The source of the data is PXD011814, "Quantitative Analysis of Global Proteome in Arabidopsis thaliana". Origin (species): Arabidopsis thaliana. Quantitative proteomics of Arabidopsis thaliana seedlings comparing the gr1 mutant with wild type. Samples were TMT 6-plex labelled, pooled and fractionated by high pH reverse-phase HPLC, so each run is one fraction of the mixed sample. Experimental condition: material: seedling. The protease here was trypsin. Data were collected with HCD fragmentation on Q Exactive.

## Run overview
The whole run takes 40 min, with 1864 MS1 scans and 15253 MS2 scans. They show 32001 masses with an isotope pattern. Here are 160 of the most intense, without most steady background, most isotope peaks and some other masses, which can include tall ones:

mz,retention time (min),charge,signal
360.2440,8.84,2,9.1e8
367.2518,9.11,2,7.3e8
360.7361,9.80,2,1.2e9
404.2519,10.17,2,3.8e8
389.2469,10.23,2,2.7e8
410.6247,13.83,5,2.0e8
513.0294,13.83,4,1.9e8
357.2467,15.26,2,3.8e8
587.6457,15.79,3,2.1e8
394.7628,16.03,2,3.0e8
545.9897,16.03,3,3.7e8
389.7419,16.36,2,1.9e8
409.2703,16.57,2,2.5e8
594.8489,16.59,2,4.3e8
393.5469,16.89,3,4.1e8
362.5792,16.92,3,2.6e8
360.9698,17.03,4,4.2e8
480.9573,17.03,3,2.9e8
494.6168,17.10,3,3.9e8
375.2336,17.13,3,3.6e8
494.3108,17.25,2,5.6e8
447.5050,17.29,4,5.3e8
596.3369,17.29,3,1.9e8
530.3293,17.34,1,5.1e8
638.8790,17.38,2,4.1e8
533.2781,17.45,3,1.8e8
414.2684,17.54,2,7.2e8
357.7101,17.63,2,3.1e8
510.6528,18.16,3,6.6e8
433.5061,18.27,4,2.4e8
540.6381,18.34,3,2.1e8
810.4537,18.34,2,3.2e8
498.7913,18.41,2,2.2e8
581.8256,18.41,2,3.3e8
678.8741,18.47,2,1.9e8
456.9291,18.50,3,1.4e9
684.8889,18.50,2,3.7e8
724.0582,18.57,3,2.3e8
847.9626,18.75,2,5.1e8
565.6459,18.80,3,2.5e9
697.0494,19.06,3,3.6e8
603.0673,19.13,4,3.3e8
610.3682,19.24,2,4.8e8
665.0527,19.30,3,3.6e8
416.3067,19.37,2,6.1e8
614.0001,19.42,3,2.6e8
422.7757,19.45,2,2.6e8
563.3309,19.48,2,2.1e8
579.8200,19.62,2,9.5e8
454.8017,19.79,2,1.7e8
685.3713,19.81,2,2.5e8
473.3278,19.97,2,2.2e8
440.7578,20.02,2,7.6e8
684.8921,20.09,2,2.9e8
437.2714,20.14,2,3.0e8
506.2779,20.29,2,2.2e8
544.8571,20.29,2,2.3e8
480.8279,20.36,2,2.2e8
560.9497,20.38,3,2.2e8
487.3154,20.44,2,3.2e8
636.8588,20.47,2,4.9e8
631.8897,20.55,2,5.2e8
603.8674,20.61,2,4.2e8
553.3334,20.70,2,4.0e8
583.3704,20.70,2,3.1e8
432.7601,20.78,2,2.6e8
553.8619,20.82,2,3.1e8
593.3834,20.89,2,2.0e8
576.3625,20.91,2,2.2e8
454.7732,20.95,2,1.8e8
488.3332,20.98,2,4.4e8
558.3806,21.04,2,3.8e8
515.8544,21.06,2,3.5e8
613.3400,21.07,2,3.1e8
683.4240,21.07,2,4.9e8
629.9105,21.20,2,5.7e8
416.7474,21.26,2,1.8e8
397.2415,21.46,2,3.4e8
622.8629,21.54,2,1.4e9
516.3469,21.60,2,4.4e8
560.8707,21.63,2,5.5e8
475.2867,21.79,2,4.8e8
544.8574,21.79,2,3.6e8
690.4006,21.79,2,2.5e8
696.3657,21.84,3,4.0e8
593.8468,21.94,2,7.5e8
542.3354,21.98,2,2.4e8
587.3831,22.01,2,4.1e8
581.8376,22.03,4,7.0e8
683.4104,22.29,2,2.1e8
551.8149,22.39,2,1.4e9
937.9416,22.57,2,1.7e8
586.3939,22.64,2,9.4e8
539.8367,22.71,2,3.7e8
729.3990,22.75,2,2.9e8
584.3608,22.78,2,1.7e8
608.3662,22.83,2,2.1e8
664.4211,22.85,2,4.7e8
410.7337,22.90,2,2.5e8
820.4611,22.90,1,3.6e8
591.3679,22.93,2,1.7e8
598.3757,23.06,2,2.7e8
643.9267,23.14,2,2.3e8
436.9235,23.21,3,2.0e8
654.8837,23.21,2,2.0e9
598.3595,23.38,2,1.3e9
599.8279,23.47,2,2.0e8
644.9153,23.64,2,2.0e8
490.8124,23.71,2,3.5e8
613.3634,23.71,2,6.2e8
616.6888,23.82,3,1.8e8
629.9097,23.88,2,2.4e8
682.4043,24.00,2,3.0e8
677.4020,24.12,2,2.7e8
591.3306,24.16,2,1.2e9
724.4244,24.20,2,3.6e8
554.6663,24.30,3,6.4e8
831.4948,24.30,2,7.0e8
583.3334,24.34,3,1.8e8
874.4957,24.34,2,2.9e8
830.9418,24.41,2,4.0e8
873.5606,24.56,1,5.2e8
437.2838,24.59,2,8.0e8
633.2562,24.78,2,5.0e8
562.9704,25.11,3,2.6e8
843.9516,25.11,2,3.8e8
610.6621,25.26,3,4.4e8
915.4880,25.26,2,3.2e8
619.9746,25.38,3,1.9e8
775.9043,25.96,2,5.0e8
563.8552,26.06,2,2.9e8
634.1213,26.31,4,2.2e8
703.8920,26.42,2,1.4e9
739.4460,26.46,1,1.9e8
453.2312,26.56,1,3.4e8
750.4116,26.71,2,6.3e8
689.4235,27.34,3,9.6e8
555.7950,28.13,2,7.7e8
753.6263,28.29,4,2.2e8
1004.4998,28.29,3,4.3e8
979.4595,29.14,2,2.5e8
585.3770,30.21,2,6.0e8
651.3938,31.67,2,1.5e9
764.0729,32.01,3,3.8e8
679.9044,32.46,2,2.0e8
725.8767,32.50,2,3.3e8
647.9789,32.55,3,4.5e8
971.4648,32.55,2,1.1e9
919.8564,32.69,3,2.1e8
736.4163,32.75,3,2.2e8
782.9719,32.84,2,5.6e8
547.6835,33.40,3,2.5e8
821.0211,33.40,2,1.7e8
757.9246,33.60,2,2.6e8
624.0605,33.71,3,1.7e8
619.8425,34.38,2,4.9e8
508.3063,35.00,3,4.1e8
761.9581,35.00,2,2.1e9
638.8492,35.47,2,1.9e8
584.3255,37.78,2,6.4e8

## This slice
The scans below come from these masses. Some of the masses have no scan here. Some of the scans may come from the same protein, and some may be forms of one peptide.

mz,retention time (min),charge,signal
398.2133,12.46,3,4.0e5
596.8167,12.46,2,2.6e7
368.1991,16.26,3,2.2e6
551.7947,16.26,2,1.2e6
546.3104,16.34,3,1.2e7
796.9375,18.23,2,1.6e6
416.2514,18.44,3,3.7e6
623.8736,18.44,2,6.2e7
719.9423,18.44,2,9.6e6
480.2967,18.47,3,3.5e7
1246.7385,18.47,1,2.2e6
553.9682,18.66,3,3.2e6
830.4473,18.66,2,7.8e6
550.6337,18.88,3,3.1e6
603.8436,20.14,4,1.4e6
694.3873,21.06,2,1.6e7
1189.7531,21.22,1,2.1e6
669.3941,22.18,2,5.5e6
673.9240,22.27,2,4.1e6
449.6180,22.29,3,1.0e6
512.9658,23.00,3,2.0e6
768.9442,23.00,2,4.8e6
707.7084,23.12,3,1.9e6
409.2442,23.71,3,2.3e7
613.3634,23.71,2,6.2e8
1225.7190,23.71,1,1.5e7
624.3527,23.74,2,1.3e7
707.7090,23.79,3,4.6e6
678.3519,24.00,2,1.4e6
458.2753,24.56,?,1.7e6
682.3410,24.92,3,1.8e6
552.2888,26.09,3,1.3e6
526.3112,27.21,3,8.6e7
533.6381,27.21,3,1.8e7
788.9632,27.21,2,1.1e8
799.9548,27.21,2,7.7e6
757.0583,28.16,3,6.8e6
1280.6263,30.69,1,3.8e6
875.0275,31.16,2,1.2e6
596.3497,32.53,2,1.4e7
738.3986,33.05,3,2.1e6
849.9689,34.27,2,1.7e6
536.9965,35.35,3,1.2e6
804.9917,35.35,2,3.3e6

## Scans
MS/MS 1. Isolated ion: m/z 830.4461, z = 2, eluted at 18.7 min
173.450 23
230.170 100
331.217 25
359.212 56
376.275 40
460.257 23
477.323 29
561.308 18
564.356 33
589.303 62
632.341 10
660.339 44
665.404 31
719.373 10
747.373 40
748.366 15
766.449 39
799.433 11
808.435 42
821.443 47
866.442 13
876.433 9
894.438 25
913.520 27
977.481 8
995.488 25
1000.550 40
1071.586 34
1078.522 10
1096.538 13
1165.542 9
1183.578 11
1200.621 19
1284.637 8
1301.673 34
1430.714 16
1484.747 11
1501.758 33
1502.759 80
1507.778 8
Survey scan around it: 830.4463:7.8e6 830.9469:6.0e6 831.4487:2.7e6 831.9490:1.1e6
Interpreted peaks: {"y1+ +K(+229.16)": 376.275, "y2+ +T": 477.323, "y3+ +S": 564.356, "y4+ +T": 665.404, "y5+ +T": 766.449, "y6+ +F": 913.520, "y7+ +S": 1000.550, "y8+ +A": 1071.586, "y9+ +E": 1200.621, "y10+ +T": 1301.673, "b1+ +(+229.16)-E": 359.212, "b2+ +T": 460.257, "b3+ +E": 589.303, "b4+ +A": 660.339, "b5+ +S": 747.373, "b6+ +F": 894.438, "b7+ +T": 995.488, "b8+ +T": 1096.538, "b9+ +S": 1183.578, "b6-H2O+": 876.433, "b7-H2O+": 977.481, "b8-H2O+": 1078.522, "a1+": 331.217, "a3+": 561.308, "a4+": 632.341, "a5+": 719.373, "a6+": 866.442, "parent-H2O++": 821.443, "intact tag": 230.170}
Suggested sequence: (+229.16)-ETEASFTTSTK(+229.16) (99%)
Source protein: Uncharacterized oxidoreductase At4g09670 (At4g09670, Q9SZ83)

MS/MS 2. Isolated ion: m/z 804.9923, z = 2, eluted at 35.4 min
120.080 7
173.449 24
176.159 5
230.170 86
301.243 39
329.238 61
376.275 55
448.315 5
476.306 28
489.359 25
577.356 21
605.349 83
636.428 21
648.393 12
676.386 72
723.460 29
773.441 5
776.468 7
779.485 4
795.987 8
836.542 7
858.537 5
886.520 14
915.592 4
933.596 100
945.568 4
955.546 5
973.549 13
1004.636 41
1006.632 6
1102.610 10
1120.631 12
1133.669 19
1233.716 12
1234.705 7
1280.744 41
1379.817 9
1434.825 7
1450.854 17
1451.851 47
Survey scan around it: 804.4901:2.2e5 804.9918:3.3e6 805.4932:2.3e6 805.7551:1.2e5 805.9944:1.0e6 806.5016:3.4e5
Interpreted peaks: {"y1+ +K(+229.16)": 376.275, "y2+ +L": 489.359, "y3+ +F": 636.428, "y4+ +S": 723.460, "y5+ +L": 836.542, "y6+ +P": 933.596, "y7+ +A": 1004.636, "y8+ +E": 1133.669, "y9+ +F": 1280.744, "b1+ +(+229.16)-V": 329.238, "b2+ +F": 476.306, "b3+ +E": 605.349, "b4+ +A": 676.386, "b5+ +P": 773.441, "b6+ +L": 886.520, "b7+ +S": 973.549, "b8+ +F": 1120.631, "b9+ +L": 1233.716, "y6-H2O+": 915.592, "b7-H2O+": 955.546, "b8-H2O+": 1102.610, "a1+": 301.243, "a2+": 448.315, "a3+": 577.356, "a4+": 648.393, "parent-H2O++": 795.987, "immonium F": 120.080, "intact tag": 230.170}
Suggested sequence: (+229.16)-VFEAPLSFLK(+229.16) (99%)
Source protein: Elongator complex protein 2 (ELP2, F4I1S7)

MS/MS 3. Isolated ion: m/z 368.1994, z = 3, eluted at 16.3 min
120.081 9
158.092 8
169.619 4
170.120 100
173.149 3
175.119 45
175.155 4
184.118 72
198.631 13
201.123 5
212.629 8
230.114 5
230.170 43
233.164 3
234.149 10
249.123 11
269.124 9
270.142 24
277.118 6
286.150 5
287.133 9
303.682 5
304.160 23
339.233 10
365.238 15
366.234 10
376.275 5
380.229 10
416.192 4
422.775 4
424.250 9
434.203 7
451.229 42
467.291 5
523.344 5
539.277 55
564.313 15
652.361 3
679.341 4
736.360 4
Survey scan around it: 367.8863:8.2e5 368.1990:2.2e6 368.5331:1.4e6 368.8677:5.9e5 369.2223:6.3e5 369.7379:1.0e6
Interpreted peaks: {"y1+ +R": 175.119, "y2+ +E": 304.160, "y3+ +F": 451.229, "y4+ +L": 564.313, "y5+ +D": 679.341, "y6+ +G": 736.360, "b1++ +(+229.16)-H": 184.118, "b2+ +G": 424.250, "b2++": 212.629, "b3+ +D": 539.277, "b3++": 270.142, "b4+ +L": 652.361, "y1-NH3+": 158.092, "y2-H2O+": 286.150, "y2-NH3+": 287.133, "y3-NH3+": 434.203, "a1+": 339.233, "FE-CO internal": 249.123, "FE internal": 277.118, "immonium F": 120.081, "intact tag": 230.170}
Suggested sequence: (+229.16)-HGDLFER (99%)
Source protein: Probable acyl-activating enzyme 17, peroxisomal (AAE17, F4KBF3)

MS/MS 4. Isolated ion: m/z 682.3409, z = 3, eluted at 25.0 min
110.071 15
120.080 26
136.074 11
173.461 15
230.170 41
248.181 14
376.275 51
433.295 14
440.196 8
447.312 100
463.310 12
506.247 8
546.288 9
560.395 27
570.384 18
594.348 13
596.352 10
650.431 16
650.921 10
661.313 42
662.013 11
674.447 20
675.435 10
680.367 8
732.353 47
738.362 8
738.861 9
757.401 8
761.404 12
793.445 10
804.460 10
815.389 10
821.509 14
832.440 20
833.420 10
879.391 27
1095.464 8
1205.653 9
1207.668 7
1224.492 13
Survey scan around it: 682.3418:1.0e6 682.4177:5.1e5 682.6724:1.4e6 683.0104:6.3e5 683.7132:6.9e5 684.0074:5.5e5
Interpreted peaks: {"y1+ +K(+229.16)": 376.275, "y2+ +A": 447.312, "y3+ +I": 560.395, "y4+ +N": 674.447, "y5+ +F": 821.509, "b3+ +(+229.16)-QGM": 546.288, "b4+ +D": 661.313, "b5+ +A": 732.353, "b6+ +M(+15.99)": 879.391, "b8+ +SE": 1095.464, "b9+ +E": 1224.492, "b6-CH4SO+": 815.389, "immonium F": 120.080, "intact tag": 230.170}
Suggested sequence: (+229.16)-QGMDAM(+15.99)SEEFNIAK(+229.16) (99%)
Source protein: Phosphomethylpyrimidine synthase, chloroplastic (THIC, O82392)

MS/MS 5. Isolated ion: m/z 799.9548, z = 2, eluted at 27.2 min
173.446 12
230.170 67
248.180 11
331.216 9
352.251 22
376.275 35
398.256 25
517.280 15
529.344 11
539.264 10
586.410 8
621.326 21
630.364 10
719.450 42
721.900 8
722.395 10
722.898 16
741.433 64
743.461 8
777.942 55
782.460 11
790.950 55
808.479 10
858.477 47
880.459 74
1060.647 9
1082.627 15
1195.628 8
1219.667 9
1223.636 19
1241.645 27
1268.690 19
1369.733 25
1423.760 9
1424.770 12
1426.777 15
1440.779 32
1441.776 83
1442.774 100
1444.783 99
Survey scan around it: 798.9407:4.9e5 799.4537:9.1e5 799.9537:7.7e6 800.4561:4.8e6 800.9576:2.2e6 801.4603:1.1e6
Interpreted peaks: {"y1+ +K(+229.16)": 376.275, "y4+ +TIE": 719.450, "y7+ +LID(+21.98)": 1082.627, "y9+ +GE": 1268.690, "b1+ +(+229.16)-T": 331.216, "b3+ +GE": 517.280, "b4+ +L": 630.364, "b5+ +I": 743.461, "b6+ +D(+21.98)": 880.459, "b9+ +TIE": 1223.636, "parent-H2O++": 790.950, "intact tag": 230.170}
Suggested sequence: (+229.16)-TGELIDTIEK(+229.16) + a sodium ion in place of a proton (+21.982 Da) (site open) (90%)
Source protein: Large ribosomal subunit protein uL24c (RPL24, P92959)

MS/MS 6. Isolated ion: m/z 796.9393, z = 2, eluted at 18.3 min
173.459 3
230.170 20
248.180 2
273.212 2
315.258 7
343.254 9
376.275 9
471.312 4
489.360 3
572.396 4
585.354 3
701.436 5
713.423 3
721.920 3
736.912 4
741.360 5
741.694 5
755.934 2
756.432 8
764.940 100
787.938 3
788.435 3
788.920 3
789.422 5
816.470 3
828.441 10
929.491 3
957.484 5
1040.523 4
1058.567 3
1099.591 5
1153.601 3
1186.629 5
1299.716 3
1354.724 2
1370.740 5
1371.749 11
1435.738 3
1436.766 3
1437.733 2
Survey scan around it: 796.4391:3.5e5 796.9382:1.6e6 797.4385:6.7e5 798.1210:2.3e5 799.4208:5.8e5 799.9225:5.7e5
Interpreted peaks: {"y1+ +K(+229.16)": 376.275, "y2+ +L": 489.360, "b1+ +(+229.16)-I": 343.254, "b2+ +Q": 471.312, "b3+ +N": 585.354, "b5+ +QD": 828.441, "b6+ +E": 957.484, "y3-CH4SO+": 572.396, "y4-CH4SO+": 701.436, "y5-CH4SO+": 816.470, "y7-CH4SO+": 1058.567, "y8-CH4SO+": 1186.629, "b7-CH4SO+": 1040.523, "b8-CH4SO+": 1153.601, "a1+": 315.258, "a6+": 929.491, "parent-CH4SO++": 764.940, "parent-H2O++": 787.938, "intact tag": 230.170, "parent-H2O++ iso1": 788.435}
Suggested sequence: (+229.16)-IQNQDEM(+15.99)LK(+229.16) (50%); alternatively (+229.16)-IQNQDEM(+15.99)IK(+229.16) (50%)
These differ only by I and L, which have the same mass.
Source protein: ADP,ATP carrier protein 1, mitochondrial (AAC1, P31167) (or a close relative)

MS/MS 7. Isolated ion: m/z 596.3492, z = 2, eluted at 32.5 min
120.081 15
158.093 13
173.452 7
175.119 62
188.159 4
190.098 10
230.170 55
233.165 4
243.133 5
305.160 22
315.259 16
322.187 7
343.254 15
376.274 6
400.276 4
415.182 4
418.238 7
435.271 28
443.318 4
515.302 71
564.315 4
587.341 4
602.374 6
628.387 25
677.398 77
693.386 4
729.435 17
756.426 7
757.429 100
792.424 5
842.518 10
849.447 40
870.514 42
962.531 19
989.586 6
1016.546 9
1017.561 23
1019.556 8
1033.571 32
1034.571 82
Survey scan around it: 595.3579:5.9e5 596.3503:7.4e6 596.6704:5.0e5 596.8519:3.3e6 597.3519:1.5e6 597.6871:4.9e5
Interpreted peaks: {"y1+ +R": 175.119, "y2+ +F": 322.187, "y3+ +L": 435.271, "y4+ +E": 564.315, "y5+ +L": 677.398, "y6+ +D": 792.424, "y7+ +G": 849.447, "b1+ +(+229.16)-I": 343.254, "b2+ +G": 400.276, "b3+ +D": 515.302, "b4+ +L": 628.387, "b5+ +E": 757.429, "b6+ +L": 870.514, "y1-NH3+": 158.093, "y2-NH3+": 305.160, "a1+": 315.259, "a5+": 729.435, "a6+": 842.518, "parent-H2O++": 587.341, "LE internal": 243.133, "GDLE internal": 415.182, "immonium F": 120.081, "intact tag": 230.170}
Suggested sequence: (+229.16)-IGDLELFR (99%)
Source protein: 26S proteasome non-ATPase regulatory subunit 3 homolog A (RPN3A, Q9LNU4)

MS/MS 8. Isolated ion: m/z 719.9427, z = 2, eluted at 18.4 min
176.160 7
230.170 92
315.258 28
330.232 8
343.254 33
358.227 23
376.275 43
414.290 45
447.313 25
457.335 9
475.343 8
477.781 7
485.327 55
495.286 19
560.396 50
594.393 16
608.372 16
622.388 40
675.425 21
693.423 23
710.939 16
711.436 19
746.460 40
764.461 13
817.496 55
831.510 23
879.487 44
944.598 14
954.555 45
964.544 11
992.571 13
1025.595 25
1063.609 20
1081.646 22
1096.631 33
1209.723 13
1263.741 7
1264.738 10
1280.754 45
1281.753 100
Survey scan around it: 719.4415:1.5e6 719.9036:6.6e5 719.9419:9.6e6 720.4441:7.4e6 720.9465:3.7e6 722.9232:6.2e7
Interpreted peaks: {"y1+ +K(+229.16)": 376.275, "y2+ +A": 447.313, "y3+ +L": 560.396, "y4+ +D": 675.425, "y5+ +A": 746.460, "y6+ +A": 817.496, "y7+ +H": 954.555, "y7++": 477.781, "y8+ +A": 1025.595, "y9+ +A": 1096.631, "b1+ +(+229.16)-I": 343.254, "b2+ +A": 414.290, "b3+ +A": 485.327, "b4+ +H": 622.388, "b5+ +A": 693.423, "b6+ +A": 764.461, "b7+ +D": 879.487, "b8+ +L": 992.571, "b9+ +A": 1063.609, "a1+": 315.258, "a3+": 457.335, "a4+": 594.393, "parent-H2O++": 710.939, "intact tag": 230.170, "parent-H2O++ iso1": 711.436}
Suggested sequence: (+229.16)-IAAHAADLAK(+229.16) (99%)
Source protein: Phosphomethylpyrimidine synthase, chloroplastic (THIC, O82392)

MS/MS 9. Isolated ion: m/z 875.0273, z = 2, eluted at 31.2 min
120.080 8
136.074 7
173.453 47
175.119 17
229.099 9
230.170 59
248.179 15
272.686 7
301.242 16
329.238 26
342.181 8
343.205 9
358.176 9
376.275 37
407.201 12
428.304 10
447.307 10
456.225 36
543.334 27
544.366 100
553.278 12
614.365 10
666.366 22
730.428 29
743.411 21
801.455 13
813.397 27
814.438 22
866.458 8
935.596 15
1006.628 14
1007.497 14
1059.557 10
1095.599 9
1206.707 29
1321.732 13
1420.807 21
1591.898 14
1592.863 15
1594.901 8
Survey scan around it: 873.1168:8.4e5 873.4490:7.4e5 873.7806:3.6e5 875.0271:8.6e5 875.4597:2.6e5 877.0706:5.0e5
Interpreted peaks: {"y1+ +R": 175.119, "y3+ +PA": 343.205, "y9+": 935.596, "y10+ +A": 1006.628, "y12+ +AE": 1206.707, "y13+ +D": 1321.732, "y14+ +V": 1420.807, "b1+ +(+229.16)-V": 329.238, "b2+ +V": 428.304, "b3+ +D": 543.334, "b4+ +A": 614.365, "b5+ +E": 743.411, "b6+ +A": 814.438, "b9+ +PLA": 1095.599, "a1+": 301.242, "intact tag": 230.170}
Suggested sequence: (+229.16)-VVDAEAPLAIVVPAR (99%)
Source protein: Probable acyl-activating enzyme 17, peroxisomal (AAE17, F4KBF3)

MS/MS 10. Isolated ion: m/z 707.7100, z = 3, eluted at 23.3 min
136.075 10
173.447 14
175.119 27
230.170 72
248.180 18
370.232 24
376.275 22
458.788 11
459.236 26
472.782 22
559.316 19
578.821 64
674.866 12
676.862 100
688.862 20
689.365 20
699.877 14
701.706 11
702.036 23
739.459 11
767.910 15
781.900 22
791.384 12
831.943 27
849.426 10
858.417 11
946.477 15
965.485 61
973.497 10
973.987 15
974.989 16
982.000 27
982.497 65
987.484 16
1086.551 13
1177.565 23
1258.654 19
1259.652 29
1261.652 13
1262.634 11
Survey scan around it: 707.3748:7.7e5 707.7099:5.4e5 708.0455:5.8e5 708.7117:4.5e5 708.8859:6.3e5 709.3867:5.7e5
Interpreted peaks: {"y1+ +R": 175.119, "y5+": 559.316, "y8+ +GYW": 965.485, "y10+ +PD": 1177.565, "y11++ +K(+229.16)": 767.910, "y13++ +GA": 831.943, "b2+ +(+229.16)-NN(+0.98)": 459.236, "b5++ +GAK(+229.16)": 472.782, "b7++ +PD": 578.821, "b9++ +GY": 688.862, "b10++ +W": 781.900, "b14++": 973.987, "parent-H2O+++": 701.706, "parent-NH3+++": 702.036, "immonium Y": 136.075, "intact tag": 230.170, "b9++ iso1": 689.365}
Suggested sequence: (+229.16)-NN(+0.98)GAK(+229.16)PDGYWPSISR (90%); alternatively (+229.16)-N(+0.98)NGAK(+229.16)PDGYWPSISR (5%)
Same sequence; the site is what is uncertain.
Source protein: Uncharacterized oxidoreductase At4g09670 (At4g09670, Q9SZ83)

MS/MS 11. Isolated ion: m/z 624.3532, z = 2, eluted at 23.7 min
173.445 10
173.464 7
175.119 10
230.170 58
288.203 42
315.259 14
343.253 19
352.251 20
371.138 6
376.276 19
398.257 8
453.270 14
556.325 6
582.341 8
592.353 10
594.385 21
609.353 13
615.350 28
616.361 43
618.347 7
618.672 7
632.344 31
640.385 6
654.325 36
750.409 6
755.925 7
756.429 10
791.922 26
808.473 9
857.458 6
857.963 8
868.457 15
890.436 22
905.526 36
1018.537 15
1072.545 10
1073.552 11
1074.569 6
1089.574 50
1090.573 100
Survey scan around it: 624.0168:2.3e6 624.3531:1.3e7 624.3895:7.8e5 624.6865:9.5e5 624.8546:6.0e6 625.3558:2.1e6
Interpreted peaks: no ion series assigned
Suggested sequence: no reliable match

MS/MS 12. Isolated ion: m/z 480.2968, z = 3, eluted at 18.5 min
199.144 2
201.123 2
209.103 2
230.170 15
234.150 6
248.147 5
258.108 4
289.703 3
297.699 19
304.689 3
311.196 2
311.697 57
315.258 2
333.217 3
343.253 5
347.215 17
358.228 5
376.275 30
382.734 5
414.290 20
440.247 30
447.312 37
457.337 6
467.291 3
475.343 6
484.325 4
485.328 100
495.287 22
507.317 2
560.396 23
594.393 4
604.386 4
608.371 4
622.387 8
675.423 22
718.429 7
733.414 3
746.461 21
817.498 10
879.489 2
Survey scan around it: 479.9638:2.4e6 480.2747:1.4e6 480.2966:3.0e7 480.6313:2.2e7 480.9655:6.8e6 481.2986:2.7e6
The same neutral mass as scan 8, in a different charge state and at about the same time. Shared peaks include that scan's b4+, b7+, y1+, y2+, y3+, y4+, y5+ and y6+.
Interpreted peaks: {"y1+ +K(+229.16)": 376.275, "y2+ +A": 447.312, "y3+ +L": 560.396, "y4+ +D": 675.423, "y5+ +A": 746.461, "y6+ +A": 817.498, "b1+ +(+229.16)-I": 343.253, "b2+ +A": 414.290, "b3+ +A": 485.328, "b4+ +H": 622.387, "b4++": 311.697, "b5++ +A": 347.215, "b6++ +A": 382.734, "b7+ +D": 879.489, "b7++": 440.247, "a1+": 315.258, "a3+": 457.337, "a4+": 594.393, "AH internal": 209.103, "AAD internal": 258.108, "intact tag": 230.170}
Suggested sequence: (+229.16)-IAAHAADLAK(+229.16) (99%)
Source protein: Phosphomethylpyrimidine synthase, chloroplastic (THIC, O82392)

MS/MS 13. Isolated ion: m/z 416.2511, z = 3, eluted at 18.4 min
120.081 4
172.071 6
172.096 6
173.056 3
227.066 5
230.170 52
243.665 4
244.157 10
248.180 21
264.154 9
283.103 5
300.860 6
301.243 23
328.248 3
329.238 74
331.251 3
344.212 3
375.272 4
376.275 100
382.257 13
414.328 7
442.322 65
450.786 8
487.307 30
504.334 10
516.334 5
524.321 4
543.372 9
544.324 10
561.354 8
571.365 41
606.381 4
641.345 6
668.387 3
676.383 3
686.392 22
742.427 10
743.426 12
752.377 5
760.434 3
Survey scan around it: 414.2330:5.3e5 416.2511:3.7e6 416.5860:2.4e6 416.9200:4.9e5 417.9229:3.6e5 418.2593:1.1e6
Interpreted peaks: {"y1+ +K(+229.16)": 376.275, "y2+ +Q": 504.334, "y3+ +G": 561.354, "y4+ +D": 676.383, "b1+ +(+229.16)-V": 329.238, "b2+ +L": 442.322, "b3+ +E": 571.365, "b4+ +D": 686.392, "y2-NH3+": 487.307, "y2-NH3++": 244.157, "y3-NH3+": 544.324, "b4-H2O+": 668.387, "a1+": 301.243, "a2+": 414.328, "a3+": 543.372, "DG internal": 173.056, "intact tag": 230.170}
Suggested sequence: (+229.16)-VLEDGQK(+229.16) (99%)
Source protein: Large ribosomal subunit protein uL24c (RPL24, P92959)

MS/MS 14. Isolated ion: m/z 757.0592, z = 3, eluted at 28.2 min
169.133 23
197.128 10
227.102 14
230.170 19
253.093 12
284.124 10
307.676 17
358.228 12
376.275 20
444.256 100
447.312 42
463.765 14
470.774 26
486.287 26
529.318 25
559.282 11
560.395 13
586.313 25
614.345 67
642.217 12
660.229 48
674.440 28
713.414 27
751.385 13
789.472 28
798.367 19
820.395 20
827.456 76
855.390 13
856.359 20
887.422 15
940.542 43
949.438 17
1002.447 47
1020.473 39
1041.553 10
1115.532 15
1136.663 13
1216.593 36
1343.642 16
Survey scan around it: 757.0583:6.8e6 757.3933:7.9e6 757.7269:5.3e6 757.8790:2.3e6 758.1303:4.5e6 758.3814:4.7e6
Interpreted peaks: {"y1+ +K(+229.16)": 376.275, "y2+ +A": 447.312, "y3+ +I": 560.395, "y4+ +N": 674.440, "y5+ +D": 789.472, "y6++ +H": 463.765, "y7+ +D": 1041.553, "b4+": 586.313, "b6+ +WD": 887.422, "b7+ +D": 1002.447, "b8+ +L": 1115.532, "b10+ +LD": 1343.642, "b12++ +HD": 798.367, "b13++ +N": 855.390, "parent-NH3+++": 751.385, "intact tag": 230.170}
Suggested sequence: (+229.16)-GGNQWDDLLDHDNIAK(+229.16) (99%)
Source protein: Jacalin-related lectin 4 (JAL4, Q9LQ31)

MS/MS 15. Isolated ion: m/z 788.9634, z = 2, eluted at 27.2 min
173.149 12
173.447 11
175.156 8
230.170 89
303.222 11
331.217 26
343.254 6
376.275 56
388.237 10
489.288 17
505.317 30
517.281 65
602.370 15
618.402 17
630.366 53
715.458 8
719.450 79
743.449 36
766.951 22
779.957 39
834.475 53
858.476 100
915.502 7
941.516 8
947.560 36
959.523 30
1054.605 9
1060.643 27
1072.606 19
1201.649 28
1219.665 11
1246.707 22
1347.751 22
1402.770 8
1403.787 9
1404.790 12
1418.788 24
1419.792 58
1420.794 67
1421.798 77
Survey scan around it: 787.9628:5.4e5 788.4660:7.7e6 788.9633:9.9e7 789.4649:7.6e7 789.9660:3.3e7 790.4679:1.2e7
Compared with scan 5, this peptide measures about 21.98 Da lighter. Shared peaks include that scan's b1+, b3+, b4+, b5+, y1+ and y4+. Shifted by that mass: scan 5's b6+ to 858.476, b9+ to 1201.649, y7+ to 1060.643, y9+ to 1246.707.
Interpreted peaks: {"y1+ +K(+229.16)": 376.275, "y2+ +E": 505.317, "y3+ +I": 618.402, "y4+ +T": 719.450, "y5+ +D": 834.475, "y6+ +I": 947.560, "y7+ +L": 1060.643, "y9+ +GE": 1246.707, "b1+ +(+229.16)-T": 331.217, "b2+ +G": 388.237, "b3+ +E": 517.281, "b4+ +L": 630.366, "b5+ +I": 743.449, "b6+ +D": 858.476, "b7+ +T": 959.523, "b8+ +I": 1072.606, "b9+ +E": 1201.649, "b7-H2O+": 941.516, "b8-H2O+": 1054.605, "a1+": 303.222, "a3+": 489.288, "a4+": 602.370, "a5+": 715.458, "parent-H2O++": 779.957, "intact tag": 230.170}
Suggested sequence: (+229.16)-TGELIDTIEK(+229.16) (99%)
Source protein: Large ribosomal subunit protein uL24c (RPL24, P92959)

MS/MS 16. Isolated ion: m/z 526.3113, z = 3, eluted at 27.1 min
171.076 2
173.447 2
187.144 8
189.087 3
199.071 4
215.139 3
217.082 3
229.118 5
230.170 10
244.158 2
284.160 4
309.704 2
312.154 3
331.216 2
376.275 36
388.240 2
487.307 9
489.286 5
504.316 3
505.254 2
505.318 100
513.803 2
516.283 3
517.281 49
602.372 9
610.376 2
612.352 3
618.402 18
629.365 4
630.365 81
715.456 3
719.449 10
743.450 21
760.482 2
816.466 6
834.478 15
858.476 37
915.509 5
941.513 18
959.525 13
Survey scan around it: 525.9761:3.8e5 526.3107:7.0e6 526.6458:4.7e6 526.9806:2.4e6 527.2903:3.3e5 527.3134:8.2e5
Same neutral mass as scan 15, at another charge and at about the same time. Recurring here: scan 15's b5+, b6+, b7+, y1+, y2+, y3+, y4+ and y5+.
Interpreted peaks: {"y1+ +K(+229.16)": 376.275, "y2+ +E": 505.318, "y3+ +I": 618.402, "y3++": 309.704, "y4+ +T": 719.449, "y5+ +D": 834.478, "b1+ +(+229.16)-T": 331.216, "b2+ +G": 388.240, "b3+ +E": 517.281, "b4+ +L": 630.365, "b5+ +I": 743.450, "b6+ +D": 858.476, "b7+ +T": 959.525, "y2-H2O+": 487.307, "y2-H2O++": 244.158, "y5-H2O+": 816.466, "b4-H2O+": 612.352, "b7-H2O+": 941.513, "a3+": 489.286, "a4+": 602.372, "a5+": 715.456, "TI-CO internal": 187.144, "DT-CO internal": 189.087, "DT-H2O internal": 199.071, "TI internal": 215.139, "DT internal": 217.082, "ID internal": 229.118, "intact tag": 230.170}
Suggested sequence: (+229.16)-TGELIDTIEK(+229.16) (99%)
Source protein: Large ribosomal subunit protein uL24c (RPL24, P92959)

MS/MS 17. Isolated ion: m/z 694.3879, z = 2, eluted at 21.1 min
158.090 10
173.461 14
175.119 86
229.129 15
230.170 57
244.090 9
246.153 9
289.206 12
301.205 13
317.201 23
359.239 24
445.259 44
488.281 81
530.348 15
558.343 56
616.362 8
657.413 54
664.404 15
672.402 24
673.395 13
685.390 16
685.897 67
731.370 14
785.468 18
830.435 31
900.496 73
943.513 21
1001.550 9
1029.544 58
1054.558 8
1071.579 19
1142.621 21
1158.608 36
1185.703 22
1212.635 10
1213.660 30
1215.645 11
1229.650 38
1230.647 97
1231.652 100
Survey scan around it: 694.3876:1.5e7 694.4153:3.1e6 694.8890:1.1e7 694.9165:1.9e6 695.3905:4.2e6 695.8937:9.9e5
Interpreted peaks: {"y1+ +R": 175.119, "y2+ +A": 246.153, "y3+ +L": 359.239, "y4+ +E": 488.281, "y6+ +QD": 731.370, "y7+ +V": 830.435, "y8+ +I": 943.513, "y9+ +Q": 1071.579, "b1+ +(+229.16)-S": 317.201, "b2+ +Q": 445.259, "b3+ +I": 558.343, "b4+ +V": 657.413, "b5+ +Q": 785.468, "b6+ +D": 900.496, "b7+ +E": 1029.544, "b8+ +L": 1142.621, "b9+ +A": 1213.660, "y1-NH3+": 158.090, "y2-NH3+": 229.129, "y9-NH3+": 1054.558, "a1+": 289.206, "a3+": 530.348, "a7+": 1001.550, "parent-H2O++": 685.390, "QD internal": 244.090, "intact tag": 230.170}
Suggested sequence: (+229.16)-SQIVQDELAR (99%)
Source protein: Dynamin-2A (DRP2A, Q9SE83) (or a close relative)

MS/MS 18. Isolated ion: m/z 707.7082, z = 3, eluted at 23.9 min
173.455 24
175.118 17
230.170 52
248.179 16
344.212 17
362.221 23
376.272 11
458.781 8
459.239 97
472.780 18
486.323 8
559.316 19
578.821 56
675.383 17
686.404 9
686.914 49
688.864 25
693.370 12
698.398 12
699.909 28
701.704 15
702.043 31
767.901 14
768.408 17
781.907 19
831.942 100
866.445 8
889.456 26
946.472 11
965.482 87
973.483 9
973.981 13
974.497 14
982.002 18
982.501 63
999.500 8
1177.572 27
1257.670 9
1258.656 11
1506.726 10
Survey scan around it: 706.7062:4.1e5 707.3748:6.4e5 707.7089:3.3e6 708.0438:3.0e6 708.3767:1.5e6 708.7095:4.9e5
Same precursor as scan 10. Recurring here: scan 10's b7++, b9++, b10++, y1+, y5+, y8+, y10+ and y13++.
Interpreted peaks: {"y1+ +R": 175.118, "y5+": 559.316, "y8+ +GYW": 965.482, "y10+ +PD": 1177.572, "y13++ +GAK(+229.16)": 831.942, "y14++ +N(+0.98)": 889.456, "b1+ +(+229.16)-N": 344.212, "b2+ +N(+0.98)": 459.239, "b5++ +GAK(+229.16)": 472.780, "b7++ +PD": 578.821, "b9++ +GY": 688.864, "b10++ +W": 781.907, "parent-H2O+++": 701.704, "GAK(+229.16) internal": 486.323, "intact tag": 230.170, "parent-H2O+++ iso1": 702.043}
Suggested sequence: (+229.16)-NN(+0.98)GAK(+229.16)PDGYWPSISR (99%)
Source protein: Uncharacterized oxidoreductase At4g09670 (At4g09670, Q9SZ83)

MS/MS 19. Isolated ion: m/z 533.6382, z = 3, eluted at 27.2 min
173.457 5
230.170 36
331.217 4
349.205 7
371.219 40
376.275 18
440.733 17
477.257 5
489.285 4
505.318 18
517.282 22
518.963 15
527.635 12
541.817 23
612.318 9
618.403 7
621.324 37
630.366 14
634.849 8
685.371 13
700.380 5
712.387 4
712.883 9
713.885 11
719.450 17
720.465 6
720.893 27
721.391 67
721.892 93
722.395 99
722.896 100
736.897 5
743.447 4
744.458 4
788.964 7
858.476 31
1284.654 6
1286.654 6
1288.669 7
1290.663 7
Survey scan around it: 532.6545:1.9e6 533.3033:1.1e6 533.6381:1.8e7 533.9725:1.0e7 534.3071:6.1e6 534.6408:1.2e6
The same neutral mass as scan 5, at another charge and at about the same time. Shared peaks include that scan's b1+, b3+, b4+, b5+, y1+ and y4+.
Interpreted peaks: {"y1+ +K(+229.16)": 376.275, "y2+ +E": 505.318, "y3+ +I": 618.403, "y4+ +T": 719.450, "y7++ +LID(+21.98)": 541.817, "y9++ +GE": 634.849, "b1+ +(+229.16)-T": 331.217, "b3+ +GE": 517.282, "b4+ +L": 630.366, "b5+ +I": 743.447, "a3+": 489.285, "parent-H2O+++": 527.635, "intact tag": 230.170}
Suggested sequence: (+229.16)-TGELIDTIEK(+229.16) and a sodium ion in place of a proton (+21.982 Da), position not fixed by the fragments (90%)
Source protein: Large ribosomal subunit protein uL24c (RPL24, P92959)

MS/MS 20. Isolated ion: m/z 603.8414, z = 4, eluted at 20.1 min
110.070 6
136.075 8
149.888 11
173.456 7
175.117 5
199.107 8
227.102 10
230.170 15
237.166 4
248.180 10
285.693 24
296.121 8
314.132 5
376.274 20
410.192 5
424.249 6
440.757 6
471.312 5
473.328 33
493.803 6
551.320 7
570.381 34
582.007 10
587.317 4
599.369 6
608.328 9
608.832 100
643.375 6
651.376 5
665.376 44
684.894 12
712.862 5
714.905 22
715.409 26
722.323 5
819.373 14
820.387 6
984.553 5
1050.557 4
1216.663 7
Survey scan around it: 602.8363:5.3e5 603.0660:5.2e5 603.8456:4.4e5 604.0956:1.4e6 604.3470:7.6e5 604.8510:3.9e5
Interpreted peaks: {"y1+ +K(+229.16)": 376.274, "y2+ +P": 473.328, "y2++": 237.166, "y3+ +P": 570.381, "y3++": 285.693, "y7+": 984.553, "b5++": 493.803, "b6++ +D": 551.320, "b7+ +D": 1216.663, "b7++": 608.832, "b8++ +I": 665.376, "b9++ +V": 714.905, "TP internal": 199.107, "PE internal": 227.102, "PES-H2O internal": 296.121, "PES internal": 314.132, "intact tag": 230.170, "b9++ iso1": 715.409}
Suggested sequence: (+229.16)-K(+229.16)VANDDDIVPESTPPK(+229.16) (90%)
Source protein: Villin-2 (VLN2, O81644)

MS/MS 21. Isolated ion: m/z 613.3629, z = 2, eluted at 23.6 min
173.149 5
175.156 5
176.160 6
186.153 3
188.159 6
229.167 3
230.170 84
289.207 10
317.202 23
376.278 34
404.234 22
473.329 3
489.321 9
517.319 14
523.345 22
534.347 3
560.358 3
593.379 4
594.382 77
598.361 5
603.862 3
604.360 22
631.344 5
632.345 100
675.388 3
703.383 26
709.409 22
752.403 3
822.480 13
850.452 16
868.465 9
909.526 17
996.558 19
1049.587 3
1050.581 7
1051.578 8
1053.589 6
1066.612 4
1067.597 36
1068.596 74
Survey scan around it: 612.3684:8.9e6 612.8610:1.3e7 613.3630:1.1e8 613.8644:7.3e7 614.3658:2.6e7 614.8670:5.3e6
Interpreted peaks: {"y1+ +K(+229.16)": 376.278, "y2+ +F": 523.345, "y3+ +A": 594.382, "y4+ +D": 709.409, "y6+ +SL": 909.526, "b1+ +(+229.16)-S": 317.202, "b2+ +S": 404.234, "b3+ +L": 517.319, "b4+ +D": 632.345, "b5+ +A": 703.383, "b6+ +F": 850.452, "a1+": 289.207, "a3+": 489.321, "a5+": 675.388, "parent-H2O++": 604.360, "intact tag": 230.170}
Suggested sequence: (+229.16)-SSLDAFK(+229.16) (99%)
Source protein: ADP,ATP carrier protein 1, mitochondrial (AAC1, P31167)

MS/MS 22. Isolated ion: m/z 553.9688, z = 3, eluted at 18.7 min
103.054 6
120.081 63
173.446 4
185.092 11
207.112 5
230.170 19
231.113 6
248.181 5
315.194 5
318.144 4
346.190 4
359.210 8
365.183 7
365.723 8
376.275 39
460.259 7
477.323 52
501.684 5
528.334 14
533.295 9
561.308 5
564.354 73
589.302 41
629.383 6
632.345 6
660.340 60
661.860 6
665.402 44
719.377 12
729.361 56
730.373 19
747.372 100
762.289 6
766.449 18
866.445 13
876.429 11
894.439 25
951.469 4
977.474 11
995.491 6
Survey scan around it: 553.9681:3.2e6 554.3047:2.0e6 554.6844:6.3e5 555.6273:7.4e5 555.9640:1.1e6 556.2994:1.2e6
Same neutral mass as scan 1, in a different charge state and at about the same time. Shared peaks include scan 1's b5+, b6+, b7+, y1+, y2+, y3+, y4+ and y5+.
Interpreted peaks: {"y1+ +K(+229.16)": 376.275, "y2+ +T": 477.323, "y3+ +S": 564.354, "y4+ +T": 665.402, "y5+ +T": 766.449, "b1+ +(+229.16)-E": 359.210, "b2+ +T": 460.259, "b3+ +E": 589.302, "b4+ +A": 660.340, "b5+ +S": 747.372, "b6+ +F": 894.439, "b7+ +T": 995.491, "b5-H2O+": 729.361, "b6-H2O+": 876.429, "b7-H2O+": 977.474, "a3+": 561.308, "a4+": 632.345, "a5+": 719.377, "a6+": 866.445, "immonium F": 120.081, "intact tag": 230.170}
Suggested sequence: (+229.16)-ETEASFTTSTK(+229.16) (90%)
Source protein: Uncharacterized oxidoreductase At4g09670 (At4g09670, Q9SZ83)

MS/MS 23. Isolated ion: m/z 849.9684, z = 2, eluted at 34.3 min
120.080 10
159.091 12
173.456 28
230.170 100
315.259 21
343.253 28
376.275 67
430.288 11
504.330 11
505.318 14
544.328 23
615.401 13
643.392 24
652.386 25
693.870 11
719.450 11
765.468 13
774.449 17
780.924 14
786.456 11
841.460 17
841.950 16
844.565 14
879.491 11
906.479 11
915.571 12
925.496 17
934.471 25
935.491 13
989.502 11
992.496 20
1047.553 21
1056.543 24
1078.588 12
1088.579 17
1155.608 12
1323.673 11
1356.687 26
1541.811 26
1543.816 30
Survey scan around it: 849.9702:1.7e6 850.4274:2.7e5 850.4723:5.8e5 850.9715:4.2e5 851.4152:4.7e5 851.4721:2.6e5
Interpreted peaks: {"y1+ +K(+229.16)": 376.275, "y2+ +E": 505.318, "y3+ +F": 652.386, "y4+ +I": 765.468, "y5+ +C(+57.02)": 925.496, "y6+ +M": 1056.543, "y7+ +V": 1155.608, "y9+ +SN": 1356.687, "b1+ +(+229.16)-I": 343.253, "b2+ +S": 430.288, "b3+ +N": 544.328, "b4+ +V": 643.392, "b5+ +M": 774.449, "b6+ +C(+57.02)": 934.471, "b7+ +I": 1047.553, "b9+ +FE": 1323.673, "a1+": 315.259, "a4+": 615.401, "a6+": 906.479, "parent-NH3++": 841.460, "immonium F": 120.080, "intact tag": 230.170}
Suggested sequence: (+229.16)-ISNVMC(+57.02)IFEK(+229.16) (99%)
Source protein: Amine oxidase [copper-containing] alpha 2, peroxisomal (CuAOalpha2, F4IAX0)

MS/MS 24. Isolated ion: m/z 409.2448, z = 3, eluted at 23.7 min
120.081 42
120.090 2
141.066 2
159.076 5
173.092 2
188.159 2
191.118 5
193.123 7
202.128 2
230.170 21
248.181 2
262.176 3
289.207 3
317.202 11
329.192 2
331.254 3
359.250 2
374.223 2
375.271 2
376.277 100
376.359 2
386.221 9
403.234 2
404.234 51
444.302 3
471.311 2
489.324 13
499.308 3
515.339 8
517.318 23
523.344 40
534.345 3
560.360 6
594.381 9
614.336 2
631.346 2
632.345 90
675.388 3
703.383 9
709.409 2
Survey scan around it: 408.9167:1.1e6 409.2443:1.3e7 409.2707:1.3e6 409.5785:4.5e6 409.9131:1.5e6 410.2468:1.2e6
The same neutral mass as scan 21, at another charge and at about the same time. The peaks in common include that scan's b2+, b3+, b4+, b5+, y1+, y2+, y3+ and y4+.
Interpreted peaks: {"y1+ +K(+229.16)": 376.277, "y2+ +F": 523.344, "y2++": 262.176, "y3+ +A": 594.381, "y4+ +D": 709.409, "b1+ +(+229.16)-S": 317.202, "b2+ +S": 404.234, "b3+ +L": 517.318, "b4+ +D": 632.345, "b5+ +A": 703.383, "y1-NH3+": 359.250, "b2-H2O+": 386.221, "b3-H2O+": 499.308, "b4-H2O+": 614.336, "a1+": 289.207, "a3+": 489.324, "a5+": 675.388, "immonium F": 120.081, "intact tag": 230.170}
Suggested sequence: (+229.16)-SSLDAFK(+229.16) (99%)
Source protein: ADP,ATP carrier protein 1, mitochondrial (AAC1, P31167)

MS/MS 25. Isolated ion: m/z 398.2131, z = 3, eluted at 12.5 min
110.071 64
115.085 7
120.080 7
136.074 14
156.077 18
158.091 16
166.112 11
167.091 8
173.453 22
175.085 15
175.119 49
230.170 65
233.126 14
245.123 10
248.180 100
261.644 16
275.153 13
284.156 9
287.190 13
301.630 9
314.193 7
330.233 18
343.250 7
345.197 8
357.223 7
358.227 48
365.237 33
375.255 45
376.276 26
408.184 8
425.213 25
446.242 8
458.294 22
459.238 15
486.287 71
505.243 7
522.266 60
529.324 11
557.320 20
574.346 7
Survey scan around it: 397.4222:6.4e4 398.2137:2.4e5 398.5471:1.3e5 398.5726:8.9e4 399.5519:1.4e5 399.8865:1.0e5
Interpreted peaks: {"y1+ +R": 175.119, "y3+ +YS": 425.213, "y4+ +P": 522.266, "b1+ +(+229.16)-G": 287.190, "b2+ +A": 358.227, "b3+ +Q": 486.287, "b4+ +A": 557.320, "y1-NH3+": 158.091, "y2-NH3+": 245.123, "y3-NH3+": 408.184, "y4-NH3+": 505.243, "a2+": 330.233, "a3+": 458.294, "immonium Y": 136.074, "intact tag": 230.170}
Suggested sequence: (+229.16)-GAQANPYSR (99%)
Source protein: Protein RALF-like 1 (RALF1, Q9SRY3) (or a close relative)

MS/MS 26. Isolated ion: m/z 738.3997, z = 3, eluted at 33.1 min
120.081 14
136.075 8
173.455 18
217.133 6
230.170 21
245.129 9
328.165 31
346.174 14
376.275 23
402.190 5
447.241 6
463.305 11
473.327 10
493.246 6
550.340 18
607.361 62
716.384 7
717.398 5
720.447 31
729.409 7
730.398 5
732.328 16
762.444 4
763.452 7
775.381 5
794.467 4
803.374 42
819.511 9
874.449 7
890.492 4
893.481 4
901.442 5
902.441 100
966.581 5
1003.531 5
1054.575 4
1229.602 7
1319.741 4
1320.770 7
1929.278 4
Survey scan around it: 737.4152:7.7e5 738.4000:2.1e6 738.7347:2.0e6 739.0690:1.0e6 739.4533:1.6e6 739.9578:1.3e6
Interpreted peaks: {"y1+ +K(+229.16)": 376.275, "y2+ +S": 463.305, "y3+ +S": 550.340, "y4+ +G": 607.361, "y5+ +L": 720.447, "y6+ +V": 819.511, "y7+ +F": 966.581, "b6+": 803.374, "b7+ +V": 902.441, "b10-H2O+": 1229.602, "a6+": 775.381, "a7+": 874.449, "PF-CO internal": 217.133, "PF internal": 245.129, "PFT-H2O internal": 328.165, "PFT internal": 346.174, "PFTF internal": 493.246, "immonium F": 120.081, "intact tag": 230.170}
Suggested sequence: (+229.16)-DSNGEAVPFTFVLGSSK(+229.16) (99%)
Source protein: Peptidyl-prolyl cis-trans isomerase FKBP17-1, chloroplastic (FKBP17-1, O81864)

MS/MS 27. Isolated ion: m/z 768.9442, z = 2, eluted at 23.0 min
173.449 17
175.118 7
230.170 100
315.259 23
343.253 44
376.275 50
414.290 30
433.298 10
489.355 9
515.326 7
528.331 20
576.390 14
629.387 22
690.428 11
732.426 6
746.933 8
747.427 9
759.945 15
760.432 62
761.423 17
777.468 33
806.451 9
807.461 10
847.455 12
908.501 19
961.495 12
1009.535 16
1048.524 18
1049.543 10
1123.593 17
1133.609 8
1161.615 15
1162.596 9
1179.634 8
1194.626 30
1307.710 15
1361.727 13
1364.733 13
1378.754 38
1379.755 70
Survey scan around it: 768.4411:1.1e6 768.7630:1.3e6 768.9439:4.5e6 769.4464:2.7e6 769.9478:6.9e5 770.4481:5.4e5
Interpreted peaks: {"y1+ +K(+229.16)": 376.275, "y2+ +L": 489.355, "y3+ +S": 576.390, "y4+ +N": 690.428, "y5+ +S": 777.468, "y6+ +M": 908.501, "y7+ +T": 1009.535, "y8+ +N": 1123.593, "y9+ +A": 1194.626, "b1+ +(+229.16)-L": 343.253, "b2+ +A": 414.290, "b3+ +N": 528.331, "b4+ +T": 629.387, "b5+ +M": 760.432, "b6+ +S": 847.455, "b7+ +N": 961.495, "b8+ +S": 1048.524, "b9+ +L": 1161.615, "a1+": 315.259, "a5+": 732.426, "a9+": 1133.609, "parent-H2O++": 759.945, "intact tag": 230.170}
Suggested sequence: (+229.16)-LANTMSNSLK(+229.16) (99%)
Source protein: Villin-2 (VLN2, O81644)

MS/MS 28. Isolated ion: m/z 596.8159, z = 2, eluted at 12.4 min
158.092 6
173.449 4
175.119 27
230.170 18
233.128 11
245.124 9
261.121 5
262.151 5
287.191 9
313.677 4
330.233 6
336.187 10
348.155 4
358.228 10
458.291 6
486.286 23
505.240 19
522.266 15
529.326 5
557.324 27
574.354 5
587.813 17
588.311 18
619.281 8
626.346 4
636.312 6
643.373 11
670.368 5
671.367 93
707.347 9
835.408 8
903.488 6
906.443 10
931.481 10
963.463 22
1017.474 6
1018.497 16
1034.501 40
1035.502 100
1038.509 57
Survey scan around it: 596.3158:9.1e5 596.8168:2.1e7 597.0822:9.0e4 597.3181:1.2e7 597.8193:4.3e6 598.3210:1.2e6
The same neutral mass as scan 25, at another charge and at about the same time. Recurring here: scan 25's b1+, b2+, b3+, b4+, y1+ and y4+.
Interpreted peaks: {"y1+ +R": 175.119, "y2+ +S": 262.151, "y4+ +PY": 522.266, "y5+ +N": 636.312, "y6+ +A": 707.347, "y7+ +Q": 835.408, "y8+ +A": 906.443, "b1+ +(+229.16)-G": 287.191, "b2+ +A": 358.228, "b3+ +Q": 486.286, "b4+ +A": 557.324, "b5+ +N": 671.367, "b7+ +PY": 931.481, "y1-NH3+": 158.092, "y2-NH3+": 245.124, "y4-NH3+": 505.240, "y5-NH3+": 619.281, "a2+": 330.233, "a3+": 458.291, "a4+": 529.326, "a5+": 643.373, "a7+": 903.488, "parent-H2O++": 587.813, "PY-CO internal": 233.128, "PY internal": 261.121, "PYS internal": 348.155, "intact tag": 230.170, "parent-H2O++ iso1": 588.311}
Suggested sequence: (+229.16)-GAQANPYSR (99%)
Source protein: Protein RALF-like 1 (RALF1, Q9SRY3) (or a close relative)

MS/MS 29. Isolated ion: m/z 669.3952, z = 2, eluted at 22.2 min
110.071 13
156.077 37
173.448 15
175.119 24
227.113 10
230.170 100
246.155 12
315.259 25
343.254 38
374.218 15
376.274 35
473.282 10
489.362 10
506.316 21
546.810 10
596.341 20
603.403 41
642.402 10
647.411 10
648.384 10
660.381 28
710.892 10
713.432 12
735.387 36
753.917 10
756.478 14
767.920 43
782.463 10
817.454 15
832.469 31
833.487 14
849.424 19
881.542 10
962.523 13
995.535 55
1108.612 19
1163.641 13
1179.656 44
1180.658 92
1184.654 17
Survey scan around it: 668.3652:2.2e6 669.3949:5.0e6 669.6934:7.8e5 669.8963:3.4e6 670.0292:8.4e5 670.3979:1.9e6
Interpreted peaks: {"y1+ +K(+229.16)": 376.274, "y2+ +L": 489.362, "y3+ +N": 603.403, "y6+ +GGD": 832.469, "y7+ +Y": 995.535, "b1+ +(+229.16)-L": 343.254, "b2+ +Y": 506.316, "b5+ +GGD": 735.387, "b6+ +N": 849.424, "b7+ +L": 962.523, "a1+": 315.259, "parent-H2O++": 660.381, "intact tag": 230.170}
Suggested sequence: (+229.16)-LYGGDNLK(+229.16) (99%)
Source protein: Outer envelope pore protein 24A, chloroplastic (OEP24A, Q1H5C9)

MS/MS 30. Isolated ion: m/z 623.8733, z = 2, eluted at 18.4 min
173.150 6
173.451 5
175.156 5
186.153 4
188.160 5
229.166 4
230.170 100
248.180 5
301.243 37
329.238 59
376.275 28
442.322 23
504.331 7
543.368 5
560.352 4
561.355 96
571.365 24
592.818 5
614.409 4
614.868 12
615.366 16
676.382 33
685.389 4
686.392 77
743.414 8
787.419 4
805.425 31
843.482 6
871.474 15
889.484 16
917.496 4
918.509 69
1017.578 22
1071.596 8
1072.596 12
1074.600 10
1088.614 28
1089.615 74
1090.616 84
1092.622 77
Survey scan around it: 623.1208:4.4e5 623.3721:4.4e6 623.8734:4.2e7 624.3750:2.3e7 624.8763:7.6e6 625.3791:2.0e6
Same neutral mass as scan 13, at another charge and at about the same time. Shared peaks include scan 13's b1+, b2+, b3+, b4+, y1+, y2+, y3+ and y4+.
Interpreted peaks: {"y1+ +K(+229.16)": 376.275, "y2+ +Q": 504.331, "y3+ +G": 561.355, "y4+ +D": 676.382, "y5+ +E": 805.425, "y6+ +L": 918.509, "b1+ +(+229.16)-V": 329.238, "b2+ +L": 442.322, "b3+ +E": 571.365, "b4+ +D": 686.392, "b5+ +G": 743.414, "b6+ +Q": 871.474, "y5-H2O+": 787.419, "a1+": 301.243, "a3+": 543.368, "a6+": 843.482, "parent-H2O++": 614.868, "parent-NH3++": 615.366, "intact tag": 230.170}
Suggested sequence: (+229.16)-VLEDGQK(+229.16) (99%)
Source protein: Large ribosomal subunit protein uL24c (RPL24, P92959)

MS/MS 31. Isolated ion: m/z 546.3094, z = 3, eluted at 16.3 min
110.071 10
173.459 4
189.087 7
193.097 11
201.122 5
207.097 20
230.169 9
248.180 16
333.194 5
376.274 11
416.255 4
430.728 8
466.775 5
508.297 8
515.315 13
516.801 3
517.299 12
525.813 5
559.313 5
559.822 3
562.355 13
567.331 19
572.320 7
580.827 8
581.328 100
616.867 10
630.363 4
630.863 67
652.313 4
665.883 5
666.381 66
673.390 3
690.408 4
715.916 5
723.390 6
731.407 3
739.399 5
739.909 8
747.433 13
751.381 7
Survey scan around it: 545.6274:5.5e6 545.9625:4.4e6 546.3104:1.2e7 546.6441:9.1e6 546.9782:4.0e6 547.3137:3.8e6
Interpreted peaks: {"y2+ +TS": 207.097, "b3++ +(+229.16)-DK(+229.16)E": 416.255, "b4++ +T": 466.775, "b5++ +T": 517.299, "b6++ +Q": 581.328, "b7++ +V": 630.863, "b8++ +A": 666.381, "b9++ +V": 715.916, "y2-H2O+": 189.087, "b5-H2O++": 508.297, "b6-H2O++": 572.320, "VT internal": 201.122, "intact tag": 230.169}
Suggested sequence: (+229.16)-DK(+229.16)ETTQVAVTS (99%)
Source protein: Large ribosomal subunit protein uL24c (RPL24, P92959)

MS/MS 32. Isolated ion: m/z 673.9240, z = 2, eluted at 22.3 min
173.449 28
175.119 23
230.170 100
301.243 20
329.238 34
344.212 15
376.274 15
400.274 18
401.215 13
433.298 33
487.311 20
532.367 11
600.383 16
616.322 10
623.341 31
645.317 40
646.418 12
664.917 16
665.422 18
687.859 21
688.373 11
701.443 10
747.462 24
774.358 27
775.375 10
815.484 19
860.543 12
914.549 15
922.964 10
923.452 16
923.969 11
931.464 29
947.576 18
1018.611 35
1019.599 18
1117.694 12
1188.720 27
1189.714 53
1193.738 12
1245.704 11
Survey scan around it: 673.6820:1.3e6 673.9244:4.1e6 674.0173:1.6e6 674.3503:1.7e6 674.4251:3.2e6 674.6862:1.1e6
Interpreted peaks: {"y1+ +K(+229.16)": 376.274, "y2+ +G": 433.298, "y3+ +V": 532.367, "y4+ +N": 646.418, "y5+ +T": 747.462, "y6+ +L": 860.543, "y7+ +S": 947.576, "y8+ +A": 1018.611, "b1+ +(+229.16)-V": 329.238, "b2+ +A": 400.274, "b3+ +S": 487.311, "b4+ +L": 600.383, "b5+ +T": 701.443, "b6+ +N": 815.484, "b7+ +V": 914.549, "a1+": 301.243, "parent-H2O++": 664.917, "parent-NH3++": 665.422, "intact tag": 230.170}
Suggested sequence: (+229.16)-VASLTNVGK(+229.16) (99%)
Source protein: Probable acyl-activating enzyme 17, peroxisomal (AAE17, F4KBF3)

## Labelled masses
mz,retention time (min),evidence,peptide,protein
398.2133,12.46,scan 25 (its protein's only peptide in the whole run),(+229.16)-GAQANPYSR,RALF1 (or a close relative) (rests on one peptide)
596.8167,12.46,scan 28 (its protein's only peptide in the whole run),(+229.16)-GAQANPYSR,RALF1 (or a close relative) (rests on one peptide)
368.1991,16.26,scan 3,(+229.16)-HGDLFER,AAE17
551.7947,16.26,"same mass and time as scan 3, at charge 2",(+229.16)-HGDLFER,AAE17
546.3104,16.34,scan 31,(+229.16)-DK(+229.16)ETTQVAVTS,RPL24
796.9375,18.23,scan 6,(+229.16)-IQNQDEM(+15.99)LK(+229.16) (I or L uncertain),AAC1 (or a close relative)
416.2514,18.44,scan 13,(+229.16)-VLEDGQK(+229.16),RPL24
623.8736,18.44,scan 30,(+229.16)-VLEDGQK(+229.16),RPL24
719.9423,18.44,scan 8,(+229.16)-IAAHAADLAK(+229.16),THIC
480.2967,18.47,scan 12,(+229.16)-IAAHAADLAK(+229.16),THIC
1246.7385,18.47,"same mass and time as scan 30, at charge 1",(+229.16)-VLEDGQK(+229.16),RPL24
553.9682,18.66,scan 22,(+229.16)-ETEASFTTSTK(+229.16),At4g09670
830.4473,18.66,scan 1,(+229.16)-ETEASFTTSTK(+229.16),At4g09670
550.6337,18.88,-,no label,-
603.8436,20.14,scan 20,(+229.16)-K(+229.16)VANDDDIVPESTPPK(+229.16),VLN2
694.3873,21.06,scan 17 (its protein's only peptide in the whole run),(+229.16)-SQIVQDELAR,DRP2A (or a close relative) (rests on one peptide)
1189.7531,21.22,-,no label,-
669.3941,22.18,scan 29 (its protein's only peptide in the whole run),(+229.16)-LYGGDNLK(+229.16),OEP24A (rests on one peptide)
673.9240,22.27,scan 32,(+229.16)-VASLTNVGK(+229.16),AAE17
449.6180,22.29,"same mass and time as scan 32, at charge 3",(+229.16)-VASLTNVGK(+229.16),AAE17
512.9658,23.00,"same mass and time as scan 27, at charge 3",(+229.16)-LANTMSNSLK(+229.16),VLN2
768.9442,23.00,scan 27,(+229.16)-LANTMSNSLK(+229.16),VLN2
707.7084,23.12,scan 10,(+229.16)-NN(+0.98)GAK(+229.16)PDGYWPSISR (site uncertain),At4g09670
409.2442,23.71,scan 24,(+229.16)-SSLDAFK(+229.16),AAC1
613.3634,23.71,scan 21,(+229.16)-SSLDAFK(+229.16),AAC1
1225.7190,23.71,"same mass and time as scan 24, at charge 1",(+229.16)-SSLDAFK(+229.16),AAC1
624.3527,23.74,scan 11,no label,-
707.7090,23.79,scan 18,(+229.16)-NN(+0.98)GAK(+229.16)PDGYWPSISR,At4g09670
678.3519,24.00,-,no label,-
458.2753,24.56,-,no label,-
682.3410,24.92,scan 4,(+229.16)-QGMDAM(+15.99)SEEFNIAK(+229.16),THIC
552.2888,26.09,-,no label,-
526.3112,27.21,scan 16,(+229.16)-TGELIDTIEK(+229.16),RPL24
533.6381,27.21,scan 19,(+229.16)-TGELIDTIEK(+229.16) with a sodium ion in place of a proton (+21.982 Da) (unlocalised),RPL24
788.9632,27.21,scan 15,(+229.16)-TGELIDTIEK(+229.16),RPL24
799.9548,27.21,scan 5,"(+229.16)-TGELIDTIEK(+229.16), carrying a sodium ion in place of a proton (+21.982 Da) at an undetermined site",RPL24
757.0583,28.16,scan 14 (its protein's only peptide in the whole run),(+229.16)-GGNQWDDLLDHDNIAK(+229.16),JAL4 (rests on one peptide)
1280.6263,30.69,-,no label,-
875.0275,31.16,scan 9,(+229.16)-VVDAEAPLAIVVPAR,AAE17
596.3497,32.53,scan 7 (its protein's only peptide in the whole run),(+229.16)-IGDLELFR,RPN3A (rests on one peptide)
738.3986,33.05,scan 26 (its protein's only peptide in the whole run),(+229.16)-DSNGEAVPFTFVLGSSK(+229.16),FKBP17-1 (rests on one peptide)
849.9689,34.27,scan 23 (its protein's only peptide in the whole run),(+229.16)-ISNVMC(+57.02)IFEK(+229.16),CuAOalpha2 (rests on one peptide)
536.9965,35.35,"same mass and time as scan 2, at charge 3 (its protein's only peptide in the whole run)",(+229.16)-VFEAPLSFLK(+229.16),ELP2 (rests on one peptide)
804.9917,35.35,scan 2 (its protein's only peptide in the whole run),(+229.16)-VFEAPLSFLK(+229.16),ELP2 (rests on one peptide)

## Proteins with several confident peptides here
- Scans 1, 10, 18 and 22: 2 peptides of Uncharacterized oxidoreductase At4g09670 (At4g09670, Q9SZ83). These scans cover residues 271-281 and 323-337 of its 362 residues.
- Scans 3, 9 and 32: 3 peptides of Probable acyl-activating enzyme 17, peroxisomal (AAE17, F4KBF3). These scans cover residues 86-94, 297-311 and 586-592 of its 721 residues.
- Scans 4, 8 and 12: 2 peptides of Phosphomethylpyrimidine synthase, chloroplastic (THIC, O82392). These scans cover residues 508-517 and 604-617 of its 644 residues.
- Scans 5, 13, 15, 16, 19, 30 and 31: 3 peptides of Large ribosomal subunit protein uL24c (RPL24, P92959). These scans cover residues 155-161, 168-177 and 186-196 of its 198 residues.
- Scans 6, 21 and 24: 2 peptides of ADP,ATP carrier protein 1, mitochondrial (AAC1, P31167). These scans cover residues 108-116 and 326-332 of its 381 residues. 1 of the peptides could also come from a close relative.
- Scans 20 and 27: 2 peptides of Villin-2 (VLN2, O81644). These scans cover residues 238-253 and 455-464 of its 976 residues.